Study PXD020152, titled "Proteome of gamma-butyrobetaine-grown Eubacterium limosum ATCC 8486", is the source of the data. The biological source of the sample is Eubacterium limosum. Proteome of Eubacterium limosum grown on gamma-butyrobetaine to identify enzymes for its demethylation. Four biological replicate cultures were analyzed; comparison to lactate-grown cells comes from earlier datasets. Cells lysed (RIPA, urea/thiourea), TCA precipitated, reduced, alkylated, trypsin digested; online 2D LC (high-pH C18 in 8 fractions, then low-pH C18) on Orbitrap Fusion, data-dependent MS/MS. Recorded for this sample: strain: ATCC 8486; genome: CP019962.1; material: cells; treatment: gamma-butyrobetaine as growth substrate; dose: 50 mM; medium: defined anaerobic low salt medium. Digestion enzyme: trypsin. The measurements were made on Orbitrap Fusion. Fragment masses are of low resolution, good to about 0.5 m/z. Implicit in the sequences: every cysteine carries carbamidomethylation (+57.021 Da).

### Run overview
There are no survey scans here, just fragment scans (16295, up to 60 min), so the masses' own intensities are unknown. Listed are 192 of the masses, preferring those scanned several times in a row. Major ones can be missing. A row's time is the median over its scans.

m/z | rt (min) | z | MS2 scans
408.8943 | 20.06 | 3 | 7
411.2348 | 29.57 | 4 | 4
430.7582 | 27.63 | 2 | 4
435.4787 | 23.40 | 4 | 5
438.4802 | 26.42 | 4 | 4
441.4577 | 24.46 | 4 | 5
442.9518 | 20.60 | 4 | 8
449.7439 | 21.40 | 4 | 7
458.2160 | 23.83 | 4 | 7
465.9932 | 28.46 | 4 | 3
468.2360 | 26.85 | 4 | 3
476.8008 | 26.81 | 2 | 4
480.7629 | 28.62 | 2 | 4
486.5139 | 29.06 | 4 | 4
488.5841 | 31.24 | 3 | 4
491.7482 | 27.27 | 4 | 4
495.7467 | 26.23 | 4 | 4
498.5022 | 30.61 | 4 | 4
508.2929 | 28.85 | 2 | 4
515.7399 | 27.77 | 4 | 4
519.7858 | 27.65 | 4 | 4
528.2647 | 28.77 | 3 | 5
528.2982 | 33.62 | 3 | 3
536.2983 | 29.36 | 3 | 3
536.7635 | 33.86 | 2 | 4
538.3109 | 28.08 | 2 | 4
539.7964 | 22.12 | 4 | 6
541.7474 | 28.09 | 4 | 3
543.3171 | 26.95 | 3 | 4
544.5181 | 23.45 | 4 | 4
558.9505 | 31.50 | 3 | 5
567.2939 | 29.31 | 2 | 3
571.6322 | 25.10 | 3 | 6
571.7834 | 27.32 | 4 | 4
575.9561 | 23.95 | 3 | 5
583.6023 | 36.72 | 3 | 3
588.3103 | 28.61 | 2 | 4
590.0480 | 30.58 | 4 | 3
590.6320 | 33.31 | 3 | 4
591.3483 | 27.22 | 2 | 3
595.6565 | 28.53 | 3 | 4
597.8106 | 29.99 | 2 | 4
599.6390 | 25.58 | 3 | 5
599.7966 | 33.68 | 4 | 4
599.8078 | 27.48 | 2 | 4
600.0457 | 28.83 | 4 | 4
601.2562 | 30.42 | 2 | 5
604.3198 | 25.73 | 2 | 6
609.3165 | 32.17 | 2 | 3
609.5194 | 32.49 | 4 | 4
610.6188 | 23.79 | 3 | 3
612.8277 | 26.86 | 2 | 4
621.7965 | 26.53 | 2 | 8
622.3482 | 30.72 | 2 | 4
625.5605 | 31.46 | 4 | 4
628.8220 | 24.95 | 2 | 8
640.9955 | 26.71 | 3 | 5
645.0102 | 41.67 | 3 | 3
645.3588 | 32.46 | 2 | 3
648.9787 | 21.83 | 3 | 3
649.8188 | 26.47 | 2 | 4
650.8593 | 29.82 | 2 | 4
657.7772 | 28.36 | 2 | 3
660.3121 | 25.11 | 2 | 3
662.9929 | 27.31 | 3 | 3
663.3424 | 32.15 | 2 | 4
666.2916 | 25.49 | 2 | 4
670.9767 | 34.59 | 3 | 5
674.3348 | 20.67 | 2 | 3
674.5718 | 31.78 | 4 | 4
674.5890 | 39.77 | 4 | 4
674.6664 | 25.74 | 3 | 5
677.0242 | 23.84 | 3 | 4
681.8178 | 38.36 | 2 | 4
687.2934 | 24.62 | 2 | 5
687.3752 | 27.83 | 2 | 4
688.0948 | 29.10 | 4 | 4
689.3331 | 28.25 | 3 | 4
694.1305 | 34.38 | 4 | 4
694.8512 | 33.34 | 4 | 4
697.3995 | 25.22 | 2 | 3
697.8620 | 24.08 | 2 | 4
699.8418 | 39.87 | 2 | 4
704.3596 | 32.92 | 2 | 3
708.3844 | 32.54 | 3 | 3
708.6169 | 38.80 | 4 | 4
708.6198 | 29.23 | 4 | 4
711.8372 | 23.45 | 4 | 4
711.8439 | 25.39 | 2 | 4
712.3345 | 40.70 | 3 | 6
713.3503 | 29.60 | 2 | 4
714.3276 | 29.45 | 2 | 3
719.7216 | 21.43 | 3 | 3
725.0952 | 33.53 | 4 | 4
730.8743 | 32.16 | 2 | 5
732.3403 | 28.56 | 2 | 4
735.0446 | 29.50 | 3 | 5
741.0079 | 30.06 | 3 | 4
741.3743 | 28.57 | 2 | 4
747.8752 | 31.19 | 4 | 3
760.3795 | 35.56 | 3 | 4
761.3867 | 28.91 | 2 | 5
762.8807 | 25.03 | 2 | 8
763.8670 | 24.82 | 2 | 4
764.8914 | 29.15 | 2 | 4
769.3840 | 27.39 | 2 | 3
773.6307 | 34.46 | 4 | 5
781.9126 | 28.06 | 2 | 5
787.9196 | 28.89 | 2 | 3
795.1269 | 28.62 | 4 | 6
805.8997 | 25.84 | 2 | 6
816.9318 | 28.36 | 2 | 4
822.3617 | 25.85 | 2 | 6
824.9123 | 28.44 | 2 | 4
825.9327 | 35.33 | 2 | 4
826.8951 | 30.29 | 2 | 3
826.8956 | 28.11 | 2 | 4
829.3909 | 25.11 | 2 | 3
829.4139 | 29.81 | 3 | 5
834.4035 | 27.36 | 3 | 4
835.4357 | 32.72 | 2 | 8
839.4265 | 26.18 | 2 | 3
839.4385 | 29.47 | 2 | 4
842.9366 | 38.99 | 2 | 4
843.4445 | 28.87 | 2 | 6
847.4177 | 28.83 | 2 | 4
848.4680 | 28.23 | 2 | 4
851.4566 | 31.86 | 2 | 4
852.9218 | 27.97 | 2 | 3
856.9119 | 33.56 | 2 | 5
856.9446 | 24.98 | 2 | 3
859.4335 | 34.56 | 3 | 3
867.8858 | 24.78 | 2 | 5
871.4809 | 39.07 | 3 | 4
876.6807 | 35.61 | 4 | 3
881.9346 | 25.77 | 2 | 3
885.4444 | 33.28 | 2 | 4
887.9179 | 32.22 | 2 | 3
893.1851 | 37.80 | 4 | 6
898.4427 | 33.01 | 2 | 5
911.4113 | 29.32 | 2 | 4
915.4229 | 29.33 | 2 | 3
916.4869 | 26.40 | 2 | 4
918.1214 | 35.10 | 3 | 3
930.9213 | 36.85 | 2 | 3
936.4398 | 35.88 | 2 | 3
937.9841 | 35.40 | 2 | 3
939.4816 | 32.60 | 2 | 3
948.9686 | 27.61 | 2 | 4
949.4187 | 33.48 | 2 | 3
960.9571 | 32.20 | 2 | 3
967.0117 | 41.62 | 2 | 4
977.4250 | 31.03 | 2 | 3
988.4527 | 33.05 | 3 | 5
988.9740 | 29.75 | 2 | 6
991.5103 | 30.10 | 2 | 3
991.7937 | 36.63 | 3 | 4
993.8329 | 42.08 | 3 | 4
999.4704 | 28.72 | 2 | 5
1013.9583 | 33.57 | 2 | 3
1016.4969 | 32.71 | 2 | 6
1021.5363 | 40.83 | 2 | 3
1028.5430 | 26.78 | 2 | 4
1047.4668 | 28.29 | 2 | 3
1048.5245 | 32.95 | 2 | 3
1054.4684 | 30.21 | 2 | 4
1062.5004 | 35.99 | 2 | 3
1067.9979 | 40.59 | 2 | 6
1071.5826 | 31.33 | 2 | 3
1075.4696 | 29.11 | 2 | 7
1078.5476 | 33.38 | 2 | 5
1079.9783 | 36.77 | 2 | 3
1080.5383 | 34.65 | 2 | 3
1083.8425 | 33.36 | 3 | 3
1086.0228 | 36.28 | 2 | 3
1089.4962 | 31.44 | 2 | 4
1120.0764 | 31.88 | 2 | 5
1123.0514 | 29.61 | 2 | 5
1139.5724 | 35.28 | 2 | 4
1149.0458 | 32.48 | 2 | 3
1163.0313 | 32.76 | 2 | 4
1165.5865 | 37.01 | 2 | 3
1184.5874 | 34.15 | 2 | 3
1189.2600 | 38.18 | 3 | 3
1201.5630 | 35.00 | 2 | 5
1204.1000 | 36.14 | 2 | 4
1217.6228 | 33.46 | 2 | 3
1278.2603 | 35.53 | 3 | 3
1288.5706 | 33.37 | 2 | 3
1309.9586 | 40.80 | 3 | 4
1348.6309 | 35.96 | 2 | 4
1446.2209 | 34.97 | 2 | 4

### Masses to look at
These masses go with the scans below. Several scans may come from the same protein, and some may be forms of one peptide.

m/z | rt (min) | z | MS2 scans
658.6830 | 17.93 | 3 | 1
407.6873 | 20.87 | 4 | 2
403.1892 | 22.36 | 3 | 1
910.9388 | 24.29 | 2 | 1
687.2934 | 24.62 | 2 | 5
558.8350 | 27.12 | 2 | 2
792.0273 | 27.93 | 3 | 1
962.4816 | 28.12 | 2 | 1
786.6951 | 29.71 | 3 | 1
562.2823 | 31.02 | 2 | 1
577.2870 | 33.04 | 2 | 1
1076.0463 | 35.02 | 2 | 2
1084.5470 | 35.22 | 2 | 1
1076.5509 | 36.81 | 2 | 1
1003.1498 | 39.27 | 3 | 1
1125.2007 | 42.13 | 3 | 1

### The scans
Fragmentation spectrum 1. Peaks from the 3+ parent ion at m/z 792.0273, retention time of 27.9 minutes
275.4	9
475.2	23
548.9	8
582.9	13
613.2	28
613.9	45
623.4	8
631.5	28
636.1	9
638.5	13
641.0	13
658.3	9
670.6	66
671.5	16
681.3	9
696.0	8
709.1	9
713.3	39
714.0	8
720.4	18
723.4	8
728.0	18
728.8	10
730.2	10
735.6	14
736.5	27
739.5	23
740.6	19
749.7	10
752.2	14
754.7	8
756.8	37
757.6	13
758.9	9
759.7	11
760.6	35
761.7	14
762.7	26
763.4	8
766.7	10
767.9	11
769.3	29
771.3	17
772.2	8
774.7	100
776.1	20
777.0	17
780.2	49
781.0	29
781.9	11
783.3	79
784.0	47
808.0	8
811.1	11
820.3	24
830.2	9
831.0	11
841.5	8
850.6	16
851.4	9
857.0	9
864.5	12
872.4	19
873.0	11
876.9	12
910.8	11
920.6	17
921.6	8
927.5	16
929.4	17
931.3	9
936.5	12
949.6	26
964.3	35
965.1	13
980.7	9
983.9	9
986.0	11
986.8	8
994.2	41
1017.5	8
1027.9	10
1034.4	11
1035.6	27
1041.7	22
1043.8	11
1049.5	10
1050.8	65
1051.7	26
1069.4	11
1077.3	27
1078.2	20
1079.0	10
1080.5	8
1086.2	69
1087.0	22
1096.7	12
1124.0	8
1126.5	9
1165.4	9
Rank 1: HNLEEINVM[Oxidation]NEDGTMNELAGK, probability 98%
Source protein: Valine--tRNA ligase (valS, A0ABT5UJI0)
Assignments: {"275.4": "y3", "631.5": "y6", "920.6": "y9", "1035.6": "y10", "582.9": "y11^2", "713.3": "y13^2", "623.4": "b5", "736.5": "b6", "850.6": "b7", "949.6": "b8", "1096.7": "b9", "548.9": "b9^2", "670.6": "b11^2", "728.0": "b12^2", "756.8": "b13^2", "872.4": "b15^2", "994.2": "b17^2", "1050.8": "b18^2", "1086.2": "b19^2", "851.4": "b7 iso1"}

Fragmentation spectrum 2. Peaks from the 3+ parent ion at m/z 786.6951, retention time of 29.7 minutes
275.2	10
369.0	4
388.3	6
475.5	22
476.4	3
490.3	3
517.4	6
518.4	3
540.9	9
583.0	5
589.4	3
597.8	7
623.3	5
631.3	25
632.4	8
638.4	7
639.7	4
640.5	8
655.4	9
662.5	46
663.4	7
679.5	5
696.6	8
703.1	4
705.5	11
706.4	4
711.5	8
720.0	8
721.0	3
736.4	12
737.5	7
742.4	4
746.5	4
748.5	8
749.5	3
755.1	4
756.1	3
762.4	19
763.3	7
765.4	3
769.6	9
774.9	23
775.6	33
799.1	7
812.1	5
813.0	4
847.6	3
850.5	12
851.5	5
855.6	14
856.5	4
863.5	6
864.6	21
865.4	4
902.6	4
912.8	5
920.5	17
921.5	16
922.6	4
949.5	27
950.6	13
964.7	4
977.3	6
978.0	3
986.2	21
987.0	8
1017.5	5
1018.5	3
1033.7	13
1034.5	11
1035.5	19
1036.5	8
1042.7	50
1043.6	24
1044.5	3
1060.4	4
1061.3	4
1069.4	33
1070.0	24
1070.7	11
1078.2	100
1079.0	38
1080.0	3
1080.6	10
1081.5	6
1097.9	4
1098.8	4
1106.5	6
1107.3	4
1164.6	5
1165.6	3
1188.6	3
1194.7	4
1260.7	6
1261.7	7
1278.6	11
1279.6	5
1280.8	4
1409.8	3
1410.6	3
Compared with scan 1, this peptide measures about 16.00 Da lighter. The peaks in common include that scan's b5, b6, b7, b8, y3, y9, y10 and y11^2. Shifted by that mass, divided by the ion's charge: scan 1's b9 to 1080.6, b9^2 to 540.9, b11^2 to 662.5, b12^2 to 720.0, b13^2 to 748.5.
Rank 1: HNLEEINVMNEDGTMNELAGK, probability 99%
Source protein: Valine--tRNA ligase (valS, A0ABT5UJI0)
Assignments: {"275.2": "y3", "388.3": "y4", "517.4": "y5", "762.4": "y7", "863.5": "y8", "920.5": "y9", "1035.5": "y10", "1164.6": "y11", "583.0": "y11^2", "1278.6": "y12", "1409.8": "y13", "705.5": "y13^2", "623.3": "b5", "736.4": "b6", "850.5": "b7", "949.5": "b8", "475.5": "b8^2", "1080.6": "b9", "540.9": "b9^2", "1194.7": "b10", "597.8": "b10^2", "662.5": "b11^2", "720.0": "b12^2", "748.5": "b13^2", "864.6": "b15^2", "986.2": "b17^2", "1042.7": "b18^2", "1078.2": "b19^2", "1106.5": "b20^2", "855.6": "b15-H2O^2", "1033.7": "b18-H2O^2", "1069.4": "b19-H2O^2 or b19-NH3^2", "737.5": "b6 iso1", "763.3": "y7 iso1", "851.5": "b7 iso1", "950.6": "b8 iso1", "1036.5": "y10 iso1", "1081.5": "b9 iso1", "1165.6": "y11 iso1", "1279.6": "y12 iso1", "1410.6": "y13 iso1"}

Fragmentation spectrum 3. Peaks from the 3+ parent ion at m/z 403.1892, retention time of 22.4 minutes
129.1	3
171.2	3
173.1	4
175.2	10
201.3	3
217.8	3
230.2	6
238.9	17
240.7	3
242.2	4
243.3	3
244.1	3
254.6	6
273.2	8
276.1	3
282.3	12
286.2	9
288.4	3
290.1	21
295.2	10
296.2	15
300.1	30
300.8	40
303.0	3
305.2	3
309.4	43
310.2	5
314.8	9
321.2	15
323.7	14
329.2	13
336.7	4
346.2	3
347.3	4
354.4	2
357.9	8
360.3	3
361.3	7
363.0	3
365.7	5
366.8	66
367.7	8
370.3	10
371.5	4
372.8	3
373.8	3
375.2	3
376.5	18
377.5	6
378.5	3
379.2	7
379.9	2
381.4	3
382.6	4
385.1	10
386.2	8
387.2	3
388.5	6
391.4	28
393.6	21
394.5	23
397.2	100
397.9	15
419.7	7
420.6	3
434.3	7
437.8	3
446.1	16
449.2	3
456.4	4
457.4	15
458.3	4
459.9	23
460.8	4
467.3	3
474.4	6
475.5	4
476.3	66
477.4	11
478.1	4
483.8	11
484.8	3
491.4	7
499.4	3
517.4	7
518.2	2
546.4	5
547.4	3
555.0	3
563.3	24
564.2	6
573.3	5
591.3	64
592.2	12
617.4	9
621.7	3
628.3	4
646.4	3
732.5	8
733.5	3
Rank 1: KLGASCDWDR, probability 99%
Source protein: Valine--tRNA ligase (valS, A0ABT5UJI0)
Assignments: {"175.2": "y1", "290.1": "y2", "476.3": "y3", "238.9": "y3^2", "591.3": "y4", "296.2": "y4^2", "376.5": "y5^2", "483.8": "y8^2", "242.2": "b2", "370.3": "b4", "457.4": "b5", "617.4": "b6", "309.4": "b6^2", "366.8": "b7^2", "459.9": "b8^2", "300.1": "b6-H2O^2", "357.9": "b7-H2O^2", "397.2": "precursor-H2O^3", "477.4": "y3 iso1", "592.2": "y4 iso1"}

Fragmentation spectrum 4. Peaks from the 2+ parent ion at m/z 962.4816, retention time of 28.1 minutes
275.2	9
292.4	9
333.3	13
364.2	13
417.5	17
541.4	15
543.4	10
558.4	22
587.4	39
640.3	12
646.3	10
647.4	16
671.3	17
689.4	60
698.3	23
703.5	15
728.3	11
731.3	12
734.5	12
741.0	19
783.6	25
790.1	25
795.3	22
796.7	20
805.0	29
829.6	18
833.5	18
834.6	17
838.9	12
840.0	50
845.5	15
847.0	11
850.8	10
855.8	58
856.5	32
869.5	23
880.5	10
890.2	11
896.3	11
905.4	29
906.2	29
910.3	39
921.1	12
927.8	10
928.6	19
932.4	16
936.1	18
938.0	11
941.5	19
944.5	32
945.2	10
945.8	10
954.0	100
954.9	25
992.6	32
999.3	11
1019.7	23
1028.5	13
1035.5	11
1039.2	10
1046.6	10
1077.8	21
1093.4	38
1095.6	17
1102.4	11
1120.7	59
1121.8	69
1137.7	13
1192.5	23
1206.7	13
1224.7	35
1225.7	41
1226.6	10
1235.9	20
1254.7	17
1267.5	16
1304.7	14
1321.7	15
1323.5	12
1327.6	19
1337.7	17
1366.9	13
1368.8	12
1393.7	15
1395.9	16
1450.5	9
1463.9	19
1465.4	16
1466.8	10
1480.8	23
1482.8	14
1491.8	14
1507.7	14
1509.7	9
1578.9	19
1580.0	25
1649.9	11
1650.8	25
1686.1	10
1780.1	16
Rank 1: DVTQNMDKYELGIAAQK, probability 99%
Source protein: Valine--tRNA ligase (valS, A0ABT5UJI0)
Assignments: {"275.2": "y2", "587.4": "y6", "829.6": "y8", "992.6": "y9", "1120.7": "y10", "1480.8": "y13", "741.0": "y13^2", "805.0": "y14^2", "855.8": "y15^2", "558.4": "b5", "689.4": "b6", "932.4": "b8", "1095.6": "b9", "1224.7": "b10", "1337.7": "b11", "1507.7": "b13", "1649.9": "b15", "671.3": "b6-H2O"}

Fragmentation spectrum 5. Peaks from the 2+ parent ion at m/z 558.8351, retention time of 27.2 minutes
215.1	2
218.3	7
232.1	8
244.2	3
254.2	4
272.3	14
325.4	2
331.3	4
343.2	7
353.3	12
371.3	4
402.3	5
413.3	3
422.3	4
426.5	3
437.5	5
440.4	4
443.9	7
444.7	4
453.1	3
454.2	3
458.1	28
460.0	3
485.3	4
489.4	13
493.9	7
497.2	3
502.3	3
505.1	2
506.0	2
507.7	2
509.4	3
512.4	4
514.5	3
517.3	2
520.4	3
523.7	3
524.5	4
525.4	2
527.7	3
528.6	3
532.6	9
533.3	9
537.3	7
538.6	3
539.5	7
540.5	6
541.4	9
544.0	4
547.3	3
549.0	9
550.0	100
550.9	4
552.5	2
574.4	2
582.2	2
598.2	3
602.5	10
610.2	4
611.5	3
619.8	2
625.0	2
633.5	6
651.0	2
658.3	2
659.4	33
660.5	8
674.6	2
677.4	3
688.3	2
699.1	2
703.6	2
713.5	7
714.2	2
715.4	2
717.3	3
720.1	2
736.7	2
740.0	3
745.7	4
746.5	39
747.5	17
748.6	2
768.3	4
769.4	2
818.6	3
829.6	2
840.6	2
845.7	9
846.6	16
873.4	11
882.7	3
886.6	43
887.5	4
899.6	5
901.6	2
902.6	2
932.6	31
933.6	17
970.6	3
Rank 1: LASVSGISAIAK, probability 99%
Source protein: Valine--tRNA ligase (valS, A0ABT5UJI0)
Assignments: {"331.3": "y3", "402.3": "y4", "489.4": "y5", "602.5": "y6", "659.4": "y7", "746.5": "y8", "845.7": "y9", "932.6": "y10", "272.3": "b3", "371.3": "b4", "899.6": "b10", "970.6": "b11", "254.2": "b3-H2O", "353.3": "b4-H2O", "440.4": "b5-H2O", "244.2": "a3", "550.0": "precursor-H2O^2", "660.5": "y7 iso1", "747.5": "y8 iso1", "933.6": "y10 iso1"}

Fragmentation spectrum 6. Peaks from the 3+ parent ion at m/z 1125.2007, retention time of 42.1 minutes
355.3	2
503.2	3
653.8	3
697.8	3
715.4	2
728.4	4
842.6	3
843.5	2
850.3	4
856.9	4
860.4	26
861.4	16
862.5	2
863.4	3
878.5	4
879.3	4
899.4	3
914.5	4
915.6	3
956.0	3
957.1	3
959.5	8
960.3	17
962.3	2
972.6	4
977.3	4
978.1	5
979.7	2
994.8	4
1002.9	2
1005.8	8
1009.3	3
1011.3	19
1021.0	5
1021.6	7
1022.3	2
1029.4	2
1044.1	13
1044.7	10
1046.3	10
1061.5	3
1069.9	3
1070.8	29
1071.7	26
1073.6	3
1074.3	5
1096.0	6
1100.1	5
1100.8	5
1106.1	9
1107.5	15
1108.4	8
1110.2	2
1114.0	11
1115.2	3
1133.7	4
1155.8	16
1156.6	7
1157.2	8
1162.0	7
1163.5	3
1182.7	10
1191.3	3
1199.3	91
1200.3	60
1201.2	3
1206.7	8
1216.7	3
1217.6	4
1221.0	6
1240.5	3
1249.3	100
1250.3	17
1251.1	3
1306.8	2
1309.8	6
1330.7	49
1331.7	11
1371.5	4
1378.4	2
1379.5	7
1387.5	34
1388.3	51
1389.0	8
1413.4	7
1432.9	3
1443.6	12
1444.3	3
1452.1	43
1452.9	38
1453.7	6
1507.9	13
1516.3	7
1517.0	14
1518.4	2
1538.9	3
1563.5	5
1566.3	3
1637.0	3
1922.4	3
Rank 1: EDVQENYVSAVVEDTELFLSMDELVDKEK, probability 99%
Source protein: Valine--tRNA ligase (valS, A0ABT5UJI0)
Assignments: {"860.4": "y7", "1306.8": "y11", "1021.0": "y17^2", "1070.8": "y18^2", "1155.8": "y20^2", "1199.3": "y21^2", "1387.5": "y24^2", "1452.1": "y25^2", "1044.1": "y27^3", "715.4": "b6", "878.5": "b7", "977.3": "b8", "842.6": "y7-H2O", "959.5": "b8-H2O", "960.3": "b8-NH3", "1046.3": "b9-H2O", "1217.6": "b11-NH3", "1107.5": "a10", "1206.7": "a11", "861.4": "y7 iso1"}

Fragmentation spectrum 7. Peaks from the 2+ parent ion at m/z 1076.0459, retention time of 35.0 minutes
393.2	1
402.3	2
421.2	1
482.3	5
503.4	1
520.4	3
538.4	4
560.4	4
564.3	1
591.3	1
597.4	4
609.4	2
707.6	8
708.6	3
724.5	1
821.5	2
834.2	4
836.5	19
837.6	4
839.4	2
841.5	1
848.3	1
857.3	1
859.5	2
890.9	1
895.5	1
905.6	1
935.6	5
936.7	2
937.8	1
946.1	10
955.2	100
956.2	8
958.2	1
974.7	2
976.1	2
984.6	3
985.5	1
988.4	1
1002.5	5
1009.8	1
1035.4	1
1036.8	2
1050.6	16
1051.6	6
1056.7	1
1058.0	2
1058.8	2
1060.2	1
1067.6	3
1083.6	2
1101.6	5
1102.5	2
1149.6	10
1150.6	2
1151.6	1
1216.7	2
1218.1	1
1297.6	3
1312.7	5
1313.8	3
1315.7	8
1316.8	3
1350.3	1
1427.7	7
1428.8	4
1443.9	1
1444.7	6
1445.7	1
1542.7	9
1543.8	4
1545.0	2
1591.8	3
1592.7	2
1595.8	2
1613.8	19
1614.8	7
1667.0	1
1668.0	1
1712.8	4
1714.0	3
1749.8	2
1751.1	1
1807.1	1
Rank 1: EIPVVADDYVDVEFGTGVVK, probability 99%
Source protein: Valine--tRNA ligase (valS, A0ABT5UJI0)
Assignments: {"402.3": "y4", "560.4": "y6", "707.6": "y7", "836.5": "y8", "935.6": "y9", "1050.6": "y10", "1149.6": "y11", "1312.7": "y12", "1427.7": "y13", "1542.7": "y14", "1613.8": "y15", "1712.8": "y16", "955.2": "y18^2", "538.4": "b5", "839.4": "b8", "1002.5": "b9", "1101.6": "b10", "1216.7": "b11", "1315.7": "b12", "1444.7": "b13", "1591.8": "b14", "1749.8": "b16", "946.1": "y18-H2O^2", "520.4": "b5-H2O", "984.6": "b9-H2O", "1083.6": "b10-H2O", "1297.6": "b12-H2O", "708.6": "y7 iso1", "837.6": "y8 iso1", "936.7": "y9 iso1", "985.5": "b9-H2O iso1", "1051.6": "y10 iso1", "1102.5": "b10 iso1", "1150.6": "y11 iso1", "1313.8": "y12 iso1", "1316.8": "b12 iso1", "1428.8": "y13 iso1", "1445.7": "b13 iso1", "1543.8": "y14 iso1", "1592.7": "b14 iso1", "1614.8": "y15 iso1"}

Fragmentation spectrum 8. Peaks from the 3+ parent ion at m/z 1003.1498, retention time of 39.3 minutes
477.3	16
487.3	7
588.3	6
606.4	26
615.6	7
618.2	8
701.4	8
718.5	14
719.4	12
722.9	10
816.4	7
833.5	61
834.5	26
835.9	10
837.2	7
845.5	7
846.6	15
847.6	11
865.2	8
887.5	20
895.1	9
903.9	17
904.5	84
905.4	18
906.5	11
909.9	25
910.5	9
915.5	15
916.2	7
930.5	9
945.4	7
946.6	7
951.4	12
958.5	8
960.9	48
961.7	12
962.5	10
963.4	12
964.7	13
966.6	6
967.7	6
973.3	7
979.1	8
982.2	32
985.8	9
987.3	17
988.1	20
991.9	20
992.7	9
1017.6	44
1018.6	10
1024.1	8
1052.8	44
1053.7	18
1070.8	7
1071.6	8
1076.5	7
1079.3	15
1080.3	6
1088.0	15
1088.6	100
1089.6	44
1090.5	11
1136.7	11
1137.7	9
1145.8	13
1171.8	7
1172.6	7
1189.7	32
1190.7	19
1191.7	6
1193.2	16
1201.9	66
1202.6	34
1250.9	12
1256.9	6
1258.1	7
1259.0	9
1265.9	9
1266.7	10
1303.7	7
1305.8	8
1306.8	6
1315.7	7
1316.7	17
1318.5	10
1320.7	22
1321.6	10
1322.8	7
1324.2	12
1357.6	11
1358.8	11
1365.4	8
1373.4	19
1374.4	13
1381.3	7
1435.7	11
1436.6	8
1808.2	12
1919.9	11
Rank 1: FVLMNLDENIMDQQDIALANLENTDK, probability 99%
Source protein: Valine--tRNA ligase (valS, A0ABT5UJI0)
Assignments: {"477.3": "y4", "606.4": "y5", "719.4": "y6", "904.5": "y8", "1017.6": "y9", "1088.6": "y10", "722.9": "y13^2", "909.9": "y16^2", "966.6": "y17^2", "1145.8": "y20^2", "1381.3": "y24^2", "718.5": "b6", "1076.5": "b9", "1189.7": "b10", "1320.7": "b11", "1435.7": "b12", "846.6": "b14^2", "903.9": "b15^2", "1919.9": "b16", "960.9": "b16^2", "1052.8": "b18^2", "887.5": "y8-NH3", "1071.6": "y10-NH3", "1315.7": "y23-H2O^2", "945.4": "b8-NH3", "1172.6": "b10-NH3", "1303.7": "b11-NH3", "895.1": "b15-H2O^2", "701.4": "b6-NH3 or y6-H2O", "833.5": "y7 or b7", "1079.3": "b19-H2O^2 or y19-H2O^2", "1088.0": "y19^2 or b19^2", "1201.9": "b21^2 or y11", "905.4": "y8 iso1", "1018.6": "y9 iso1", "1089.6": "y10 iso1", "1190.7": "b10 iso1", "1321.6": "b11 iso1", "1436.6": "b12 iso1"}

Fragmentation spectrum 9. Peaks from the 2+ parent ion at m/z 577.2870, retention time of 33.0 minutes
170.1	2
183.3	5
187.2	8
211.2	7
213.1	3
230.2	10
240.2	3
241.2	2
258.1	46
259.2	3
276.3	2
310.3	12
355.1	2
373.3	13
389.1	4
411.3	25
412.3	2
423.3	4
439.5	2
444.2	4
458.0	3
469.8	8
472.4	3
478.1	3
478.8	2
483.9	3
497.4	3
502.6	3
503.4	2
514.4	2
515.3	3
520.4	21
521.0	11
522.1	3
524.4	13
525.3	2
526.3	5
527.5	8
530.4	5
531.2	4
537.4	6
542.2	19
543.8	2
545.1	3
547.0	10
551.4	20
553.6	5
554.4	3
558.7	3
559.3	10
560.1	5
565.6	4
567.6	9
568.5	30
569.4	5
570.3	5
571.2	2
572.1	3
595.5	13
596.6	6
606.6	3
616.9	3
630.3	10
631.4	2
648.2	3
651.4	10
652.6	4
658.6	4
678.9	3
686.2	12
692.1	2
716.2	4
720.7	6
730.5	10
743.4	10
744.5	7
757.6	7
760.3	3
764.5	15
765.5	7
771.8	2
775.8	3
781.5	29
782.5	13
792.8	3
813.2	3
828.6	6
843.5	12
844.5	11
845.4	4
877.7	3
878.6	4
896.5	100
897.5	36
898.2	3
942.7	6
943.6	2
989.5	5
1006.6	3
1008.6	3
Rank 1: AWDWALTYK, probability 99%
Source protein: Valine--tRNA ligase (valS, A0ABT5UJI0)
Assignments: {"310.3": "y2", "411.3": "y3", "524.4": "y4", "595.5": "y5", "781.5": "y6", "896.5": "y7", "258.1": "b2", "373.3": "b3", "559.3": "b4", "630.3": "b5", "743.4": "b6", "844.5": "b7", "764.5": "y6-NH3", "240.2": "b2-H2O", "355.1": "b3-H2O", "989.5": "b8-H2O", "230.2": "a2", "568.5": "precursor-H2O^2", "412.3": "y3 iso1", "525.3": "y4 iso1", "596.6": "y5 iso1", "631.4": "b5 iso1", "765.5": "y6-NH3 iso1", "782.5": "y6 iso1", "845.4": "b7 iso1", "897.5": "y7 iso1"}

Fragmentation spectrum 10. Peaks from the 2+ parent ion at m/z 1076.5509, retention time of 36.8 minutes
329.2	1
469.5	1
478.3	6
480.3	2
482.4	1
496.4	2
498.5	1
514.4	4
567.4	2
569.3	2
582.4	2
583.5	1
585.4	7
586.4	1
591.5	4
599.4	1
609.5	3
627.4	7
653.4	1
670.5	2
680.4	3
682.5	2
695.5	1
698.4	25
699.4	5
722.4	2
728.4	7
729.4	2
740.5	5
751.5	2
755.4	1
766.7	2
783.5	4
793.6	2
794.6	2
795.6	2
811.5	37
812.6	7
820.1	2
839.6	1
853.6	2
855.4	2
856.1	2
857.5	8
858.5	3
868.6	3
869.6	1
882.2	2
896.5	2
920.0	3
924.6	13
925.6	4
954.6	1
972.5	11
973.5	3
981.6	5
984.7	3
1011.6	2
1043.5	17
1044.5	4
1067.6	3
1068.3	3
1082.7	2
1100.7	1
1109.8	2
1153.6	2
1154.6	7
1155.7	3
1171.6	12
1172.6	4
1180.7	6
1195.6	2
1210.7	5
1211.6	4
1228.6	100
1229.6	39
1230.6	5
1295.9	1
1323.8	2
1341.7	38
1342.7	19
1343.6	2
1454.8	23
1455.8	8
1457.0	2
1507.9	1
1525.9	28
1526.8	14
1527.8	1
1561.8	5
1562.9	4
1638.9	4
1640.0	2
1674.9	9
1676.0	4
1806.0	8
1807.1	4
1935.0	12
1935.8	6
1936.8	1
Rank 1: AIEEAIALIGQADEHLMEAK, probability 99%
Source protein: Zinc transporter (PTZ04_04285, A0ABT5UKL9)
Assignments: {"478.3": "y4", "591.5": "y5", "728.4": "y6", "857.5": "y7", "972.5": "y8", "1043.5": "y9", "1171.6": "y10", "1228.6": "y11", "1341.7": "y12", "1454.8": "y13", "1525.9": "y14", "1638.9": "y15", "855.4": "y16^2", "920.0": "y17^2", "984.7": "y18^2", "514.4": "b5", "627.4": "b6", "698.4": "b7", "811.5": "b8", "924.6": "b9", "981.6": "b10", "1180.7": "b12", "1561.8": "b15", "1674.9": "b16", "1806.0": "b17", "1935.0": "b18", "1153.6": "y10-H2O", "1154.6": "y10-NH3", "1210.7": "y11-H2O", "1323.8": "y12-H2O", "1507.9": "y14-H2O", "496.4": "b5-H2O", "609.5": "b6-H2O", "680.4": "b7-H2O", "793.6": "b8-H2O", "783.5": "a8", "1067.6": "precursor-H2O^2", "699.4": "b7 iso1", "729.4": "y6 iso1", "812.6": "b8 iso1", "858.5": "y7 iso1", "925.6": "b9 iso1", "973.5": "y8 iso1", "1044.5": "y9 iso1", "1155.7": "y10-NH3 iso1", "1172.6": "y10 iso1", "1229.6": "y11 iso1", "1342.7": "y12 iso1", "1455.8": "y13 iso1", "1526.8": "y14 iso1", "1562.9": "b15 iso1", "1640.0": "y15 iso1", "1676.0": "b16 iso1", "1807.1": "b17 iso1", "1935.8": "b18 iso1"}

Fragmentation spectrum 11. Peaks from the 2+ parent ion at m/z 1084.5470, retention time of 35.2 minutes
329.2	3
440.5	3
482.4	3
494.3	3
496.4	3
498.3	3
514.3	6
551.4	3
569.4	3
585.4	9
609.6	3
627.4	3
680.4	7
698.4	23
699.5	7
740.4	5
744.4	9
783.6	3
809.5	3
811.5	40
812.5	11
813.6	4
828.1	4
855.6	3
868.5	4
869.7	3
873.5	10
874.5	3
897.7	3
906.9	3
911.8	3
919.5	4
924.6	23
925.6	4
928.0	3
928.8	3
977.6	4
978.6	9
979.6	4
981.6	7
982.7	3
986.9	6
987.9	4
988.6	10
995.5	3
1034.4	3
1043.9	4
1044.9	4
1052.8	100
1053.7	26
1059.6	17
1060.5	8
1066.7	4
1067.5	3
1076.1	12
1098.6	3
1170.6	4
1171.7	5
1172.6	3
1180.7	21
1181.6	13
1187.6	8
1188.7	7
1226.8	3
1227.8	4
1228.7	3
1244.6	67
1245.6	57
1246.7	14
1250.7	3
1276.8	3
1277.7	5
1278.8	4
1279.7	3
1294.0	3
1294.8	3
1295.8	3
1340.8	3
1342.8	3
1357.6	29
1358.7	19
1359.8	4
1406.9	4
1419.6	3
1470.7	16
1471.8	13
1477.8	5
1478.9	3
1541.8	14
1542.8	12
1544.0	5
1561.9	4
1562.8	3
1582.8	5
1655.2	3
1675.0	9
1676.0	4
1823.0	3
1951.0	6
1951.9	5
Against scan 10, the neutral mass is about 15.99 Da heavier. The peaks in common include that scan's b6, b7, b8, b9, b10, b12, b15 and b16. Moved by the same mass: scan 10's b18 to 1951.0, y4 to 494.3, y6 to 744.4, y7 to 873.5, y8 to 988.6.
Rank 1: AIEEAIALIGQADEHLM[Oxidation]EAK, probability 99%
Source protein: Zinc transporter (PTZ04_04285, A0ABT5UKL9)
Assignments: {"494.3": "y4", "744.4": "y6", "873.5": "y7", "988.6": "y8", "1059.6": "y9", "1187.6": "y10", "1244.6": "y11", "1357.6": "y12", "1470.7": "y13", "1541.8": "y14", "828.1": "y15^2", "928.0": "y17^2", "514.3": "b5", "627.4": "b6", "698.4": "b7", "811.5": "b8", "924.6": "b9", "981.6": "b10", "1180.7": "b12", "1295.8": "b13", "1561.9": "b15", "1675.0": "b16", "1951.0": "b18", "329.2": "y3-H2O", "1170.6": "y10-NH3", "585.4": "y10-H2O^2", "496.4": "b5-H2O", "680.4": "b7-H2O", "1277.7": "b13-H2O", "783.6": "a8", "699.5": "b7 iso1", "812.5": "b8 iso1", "874.5": "y7 iso1", "925.6": "b9 iso1", "982.7": "b10 iso1", "1060.5": "y9 iso1", "1181.6": "b12 iso1", "1188.7": "y10 iso1", "1245.6": "y11 iso1", "1358.7": "y12 iso1", "1471.8": "y13 iso1", "1542.8": "y14 iso1", "1562.8": "b15 iso1", "1676.0": "b16 iso1", "1951.9": "b18 iso1"}

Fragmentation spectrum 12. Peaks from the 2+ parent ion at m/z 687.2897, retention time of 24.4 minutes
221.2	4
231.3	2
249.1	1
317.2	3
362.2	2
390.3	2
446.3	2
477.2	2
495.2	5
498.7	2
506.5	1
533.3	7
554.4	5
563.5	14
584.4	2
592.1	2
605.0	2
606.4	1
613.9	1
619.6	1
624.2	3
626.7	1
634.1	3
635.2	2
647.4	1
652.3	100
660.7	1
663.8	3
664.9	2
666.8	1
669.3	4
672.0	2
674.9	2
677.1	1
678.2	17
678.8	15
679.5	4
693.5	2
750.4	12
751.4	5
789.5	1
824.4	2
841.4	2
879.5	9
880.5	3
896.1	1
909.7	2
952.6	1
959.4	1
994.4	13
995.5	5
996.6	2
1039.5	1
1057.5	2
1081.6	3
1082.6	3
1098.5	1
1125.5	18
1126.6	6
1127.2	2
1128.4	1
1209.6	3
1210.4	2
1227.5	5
Rank 1: FTMDEGCSEAVK, probability 99%
Source protein: Valine--tRNA ligase (valS, A0ABT5UJI0)
Assignments: {"317.2": "y3", "533.3": "y5", "750.4": "y7", "879.5": "y8", "994.4": "y9", "1125.5": "y10", "563.5": "y10^2", "495.2": "b4", "624.2": "b5", "1057.5": "b9", "1227.5": "b11", "554.4": "y10-H2O^2", "362.2": "b3-H2O", "477.2": "b4-H2O", "221.2": "a2", "678.2": "precursor-H2O^2", "751.4": "y7 iso1", "880.5": "y8 iso1", "995.5": "y9 iso1", "1126.6": "y10 iso1"}

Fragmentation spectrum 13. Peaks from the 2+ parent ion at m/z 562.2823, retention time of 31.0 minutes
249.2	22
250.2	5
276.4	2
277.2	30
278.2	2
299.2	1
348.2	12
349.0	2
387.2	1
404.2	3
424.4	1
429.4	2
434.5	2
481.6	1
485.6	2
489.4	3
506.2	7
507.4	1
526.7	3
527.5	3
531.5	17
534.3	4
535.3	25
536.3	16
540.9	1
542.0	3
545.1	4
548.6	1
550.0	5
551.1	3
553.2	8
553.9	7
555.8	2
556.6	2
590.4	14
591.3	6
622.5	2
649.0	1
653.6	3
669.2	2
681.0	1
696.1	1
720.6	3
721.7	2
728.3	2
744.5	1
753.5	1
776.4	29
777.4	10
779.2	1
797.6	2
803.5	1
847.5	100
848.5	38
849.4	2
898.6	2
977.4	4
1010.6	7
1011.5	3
Rank 1: IYAWWQEK, probability 99%
Source protein: Valine--tRNA ligase (valS, A0ABT5UJI0)
Assignments: {"404.2": "y3", "590.4": "y4", "776.4": "y5", "847.5": "y6", "1010.6": "y7", "277.2": "b2", "348.2": "b3", "534.3": "b4", "977.4": "b7", "249.2": "a2", "591.3": "y4 iso1", "777.4": "y5 iso1", "1011.5": "y7 iso1"}

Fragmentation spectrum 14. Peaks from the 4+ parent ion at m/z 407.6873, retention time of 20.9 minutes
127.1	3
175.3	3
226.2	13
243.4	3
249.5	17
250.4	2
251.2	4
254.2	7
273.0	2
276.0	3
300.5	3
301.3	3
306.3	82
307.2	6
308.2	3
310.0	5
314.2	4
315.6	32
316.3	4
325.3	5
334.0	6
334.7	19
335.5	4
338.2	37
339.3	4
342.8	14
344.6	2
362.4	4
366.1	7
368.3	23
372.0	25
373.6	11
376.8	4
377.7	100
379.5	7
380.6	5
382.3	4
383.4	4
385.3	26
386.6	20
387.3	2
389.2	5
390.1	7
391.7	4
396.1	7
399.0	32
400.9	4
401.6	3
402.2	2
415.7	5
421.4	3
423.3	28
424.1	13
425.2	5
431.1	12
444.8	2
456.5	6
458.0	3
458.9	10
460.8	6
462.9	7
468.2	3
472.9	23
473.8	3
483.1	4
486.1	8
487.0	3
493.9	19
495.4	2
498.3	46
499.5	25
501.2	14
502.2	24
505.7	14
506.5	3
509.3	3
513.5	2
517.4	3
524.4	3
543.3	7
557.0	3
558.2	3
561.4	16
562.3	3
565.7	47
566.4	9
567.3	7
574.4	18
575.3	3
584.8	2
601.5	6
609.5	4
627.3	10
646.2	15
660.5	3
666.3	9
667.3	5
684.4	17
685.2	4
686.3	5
Rank 1: IEDHVHNVGECYR, probability 99%
Source protein: Valine--tRNA ligase (valS, A0ABT5UJI0)
Assignments: {"338.2": "y2", "498.3": "y3", "627.3": "y4", "684.4": "y5", "342.8": "y5^2", "423.3": "b7^2", "472.9": "b8^2", "315.6": "b8^3", "501.2": "b9^2", "565.7": "b10^2", "377.7": "b10^3", "646.2": "b11^2", "431.1": "b11^3", "666.3": "y5-H2O", "685.2": "y5 iso1"}

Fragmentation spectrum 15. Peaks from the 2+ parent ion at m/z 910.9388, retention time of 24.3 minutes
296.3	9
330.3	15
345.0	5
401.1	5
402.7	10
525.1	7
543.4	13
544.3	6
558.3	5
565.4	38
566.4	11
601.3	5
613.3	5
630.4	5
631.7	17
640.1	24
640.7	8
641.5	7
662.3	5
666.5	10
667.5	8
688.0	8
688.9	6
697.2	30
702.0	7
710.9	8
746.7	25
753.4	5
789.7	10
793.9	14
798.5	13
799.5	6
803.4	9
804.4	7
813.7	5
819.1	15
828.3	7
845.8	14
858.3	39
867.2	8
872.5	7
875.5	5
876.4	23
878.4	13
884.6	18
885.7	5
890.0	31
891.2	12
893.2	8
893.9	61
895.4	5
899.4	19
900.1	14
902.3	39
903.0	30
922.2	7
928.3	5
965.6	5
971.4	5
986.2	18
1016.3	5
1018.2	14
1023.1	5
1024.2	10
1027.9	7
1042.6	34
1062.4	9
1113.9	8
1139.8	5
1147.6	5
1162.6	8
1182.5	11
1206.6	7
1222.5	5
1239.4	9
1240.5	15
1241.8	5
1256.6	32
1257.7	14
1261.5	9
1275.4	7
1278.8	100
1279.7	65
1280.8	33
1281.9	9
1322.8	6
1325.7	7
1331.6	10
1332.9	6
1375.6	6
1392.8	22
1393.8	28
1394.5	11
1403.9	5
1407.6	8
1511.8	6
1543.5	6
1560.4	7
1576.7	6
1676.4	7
Rank 1: SELVNPGTDNQTPGTYK, probability 99%
Source protein: YjzC family protein (B2M23_10455, A0AAC9QYC4)
Assignments: {"565.4": "y5", "666.5": "y6", "1278.8": "y12", "640.1": "y12^2", "1392.8": "y13", "697.2": "y13^2", "746.7": "y14^2", "330.3": "b3", "543.4": "b5", "798.5": "b8", "1256.6": "b12", "1511.8": "b15", "895.4": "b9-H2O", "1393.8": "b14-NH3", "1325.7": "a13", "902.3": "precursor-H2O^2", "566.4": "y5 iso1", "799.5": "b8 iso1", "1257.7": "b12 iso1", "1279.7": "y12 iso1"}

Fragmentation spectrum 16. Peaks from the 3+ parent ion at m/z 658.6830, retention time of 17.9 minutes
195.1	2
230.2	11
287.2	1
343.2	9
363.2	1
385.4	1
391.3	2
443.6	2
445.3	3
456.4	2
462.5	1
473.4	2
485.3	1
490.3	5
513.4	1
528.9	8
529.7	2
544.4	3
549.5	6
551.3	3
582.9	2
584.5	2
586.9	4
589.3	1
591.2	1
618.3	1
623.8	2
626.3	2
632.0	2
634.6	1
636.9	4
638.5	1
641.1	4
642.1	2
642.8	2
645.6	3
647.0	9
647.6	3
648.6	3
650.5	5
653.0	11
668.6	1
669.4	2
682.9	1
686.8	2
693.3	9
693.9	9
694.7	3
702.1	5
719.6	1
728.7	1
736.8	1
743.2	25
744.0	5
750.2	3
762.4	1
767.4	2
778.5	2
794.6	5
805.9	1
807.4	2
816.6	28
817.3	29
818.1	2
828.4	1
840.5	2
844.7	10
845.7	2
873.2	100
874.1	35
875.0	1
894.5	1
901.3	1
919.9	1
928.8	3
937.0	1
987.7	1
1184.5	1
Rank 1: TQLFVITDSAAHGELMLK, probability 99%
Source protein: Valine--tRNA ligase (valS, A0ABT5UJI0)
Assignments: {"528.9": "y10^2", "636.9": "y12^2", "693.3": "y13^2", "743.2": "y14^2", "816.6": "y15^2", "873.2": "y16^2", "230.2": "b2", "343.2": "b3", "490.3": "b4", "807.4": "y15-H2O^2", "473.4": "b4-NH3", "653.0": "precursor-H2O^3"}

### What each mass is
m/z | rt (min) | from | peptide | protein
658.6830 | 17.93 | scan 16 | TQLFVITDSAAHGELMLK | valS
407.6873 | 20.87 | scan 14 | IEDHVHNVGECYR | valS
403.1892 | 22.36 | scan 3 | KLGASCDWDR | valS
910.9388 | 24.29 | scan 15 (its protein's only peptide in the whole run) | SELVNPGTDNQTPGTYK | YjzC family protein (A0AAC9QYC4) (rests on one peptide)
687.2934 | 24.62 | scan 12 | FTMDEGCSEAVK | valS
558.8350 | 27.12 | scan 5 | LASVSGISAIAK | valS
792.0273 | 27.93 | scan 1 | HNLEEINVM[Oxidation]NEDGTMNELAGK | valS
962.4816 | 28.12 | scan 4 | DVTQNMDKYELGIAAQK | valS
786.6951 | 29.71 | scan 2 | HNLEEINVMNEDGTMNELAGK | valS
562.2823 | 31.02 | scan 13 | IYAWWQEK | valS
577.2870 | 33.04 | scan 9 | AWDWALTYK | valS
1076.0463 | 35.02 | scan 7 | EIPVVADDYVDVEFGTGVVK | valS
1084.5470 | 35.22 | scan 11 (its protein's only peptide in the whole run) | AIEEAIALIGQADEHLM[Oxidation]EAK | Zinc transporter (A0ABT5UKL9) (rests on one peptide)
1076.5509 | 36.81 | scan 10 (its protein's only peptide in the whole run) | AIEEAIALIGQADEHLMEAK | Zinc transporter (A0ABT5UKL9) (rests on one peptide)
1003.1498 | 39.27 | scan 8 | FVLMNLDENIMDQQDIALANLENTDK | valS
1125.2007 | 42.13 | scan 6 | EDVQENYVSAVVEDTELFLSMDELVDKEK | valS

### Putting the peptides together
- Scans 1, 2, 3, 4, 5, 6, 7, 8, 9, 12, 13, 14 and 16: 12 peptides of Valine--tRNA ligase (valS, A0ABT5UJI0). These scans cover residues 14-21, 114-122, 131-140, 143-154, 252-271, 287-307, 333-345, 582-607, 619-635, 750-767 and 775-815 of its 878 residues.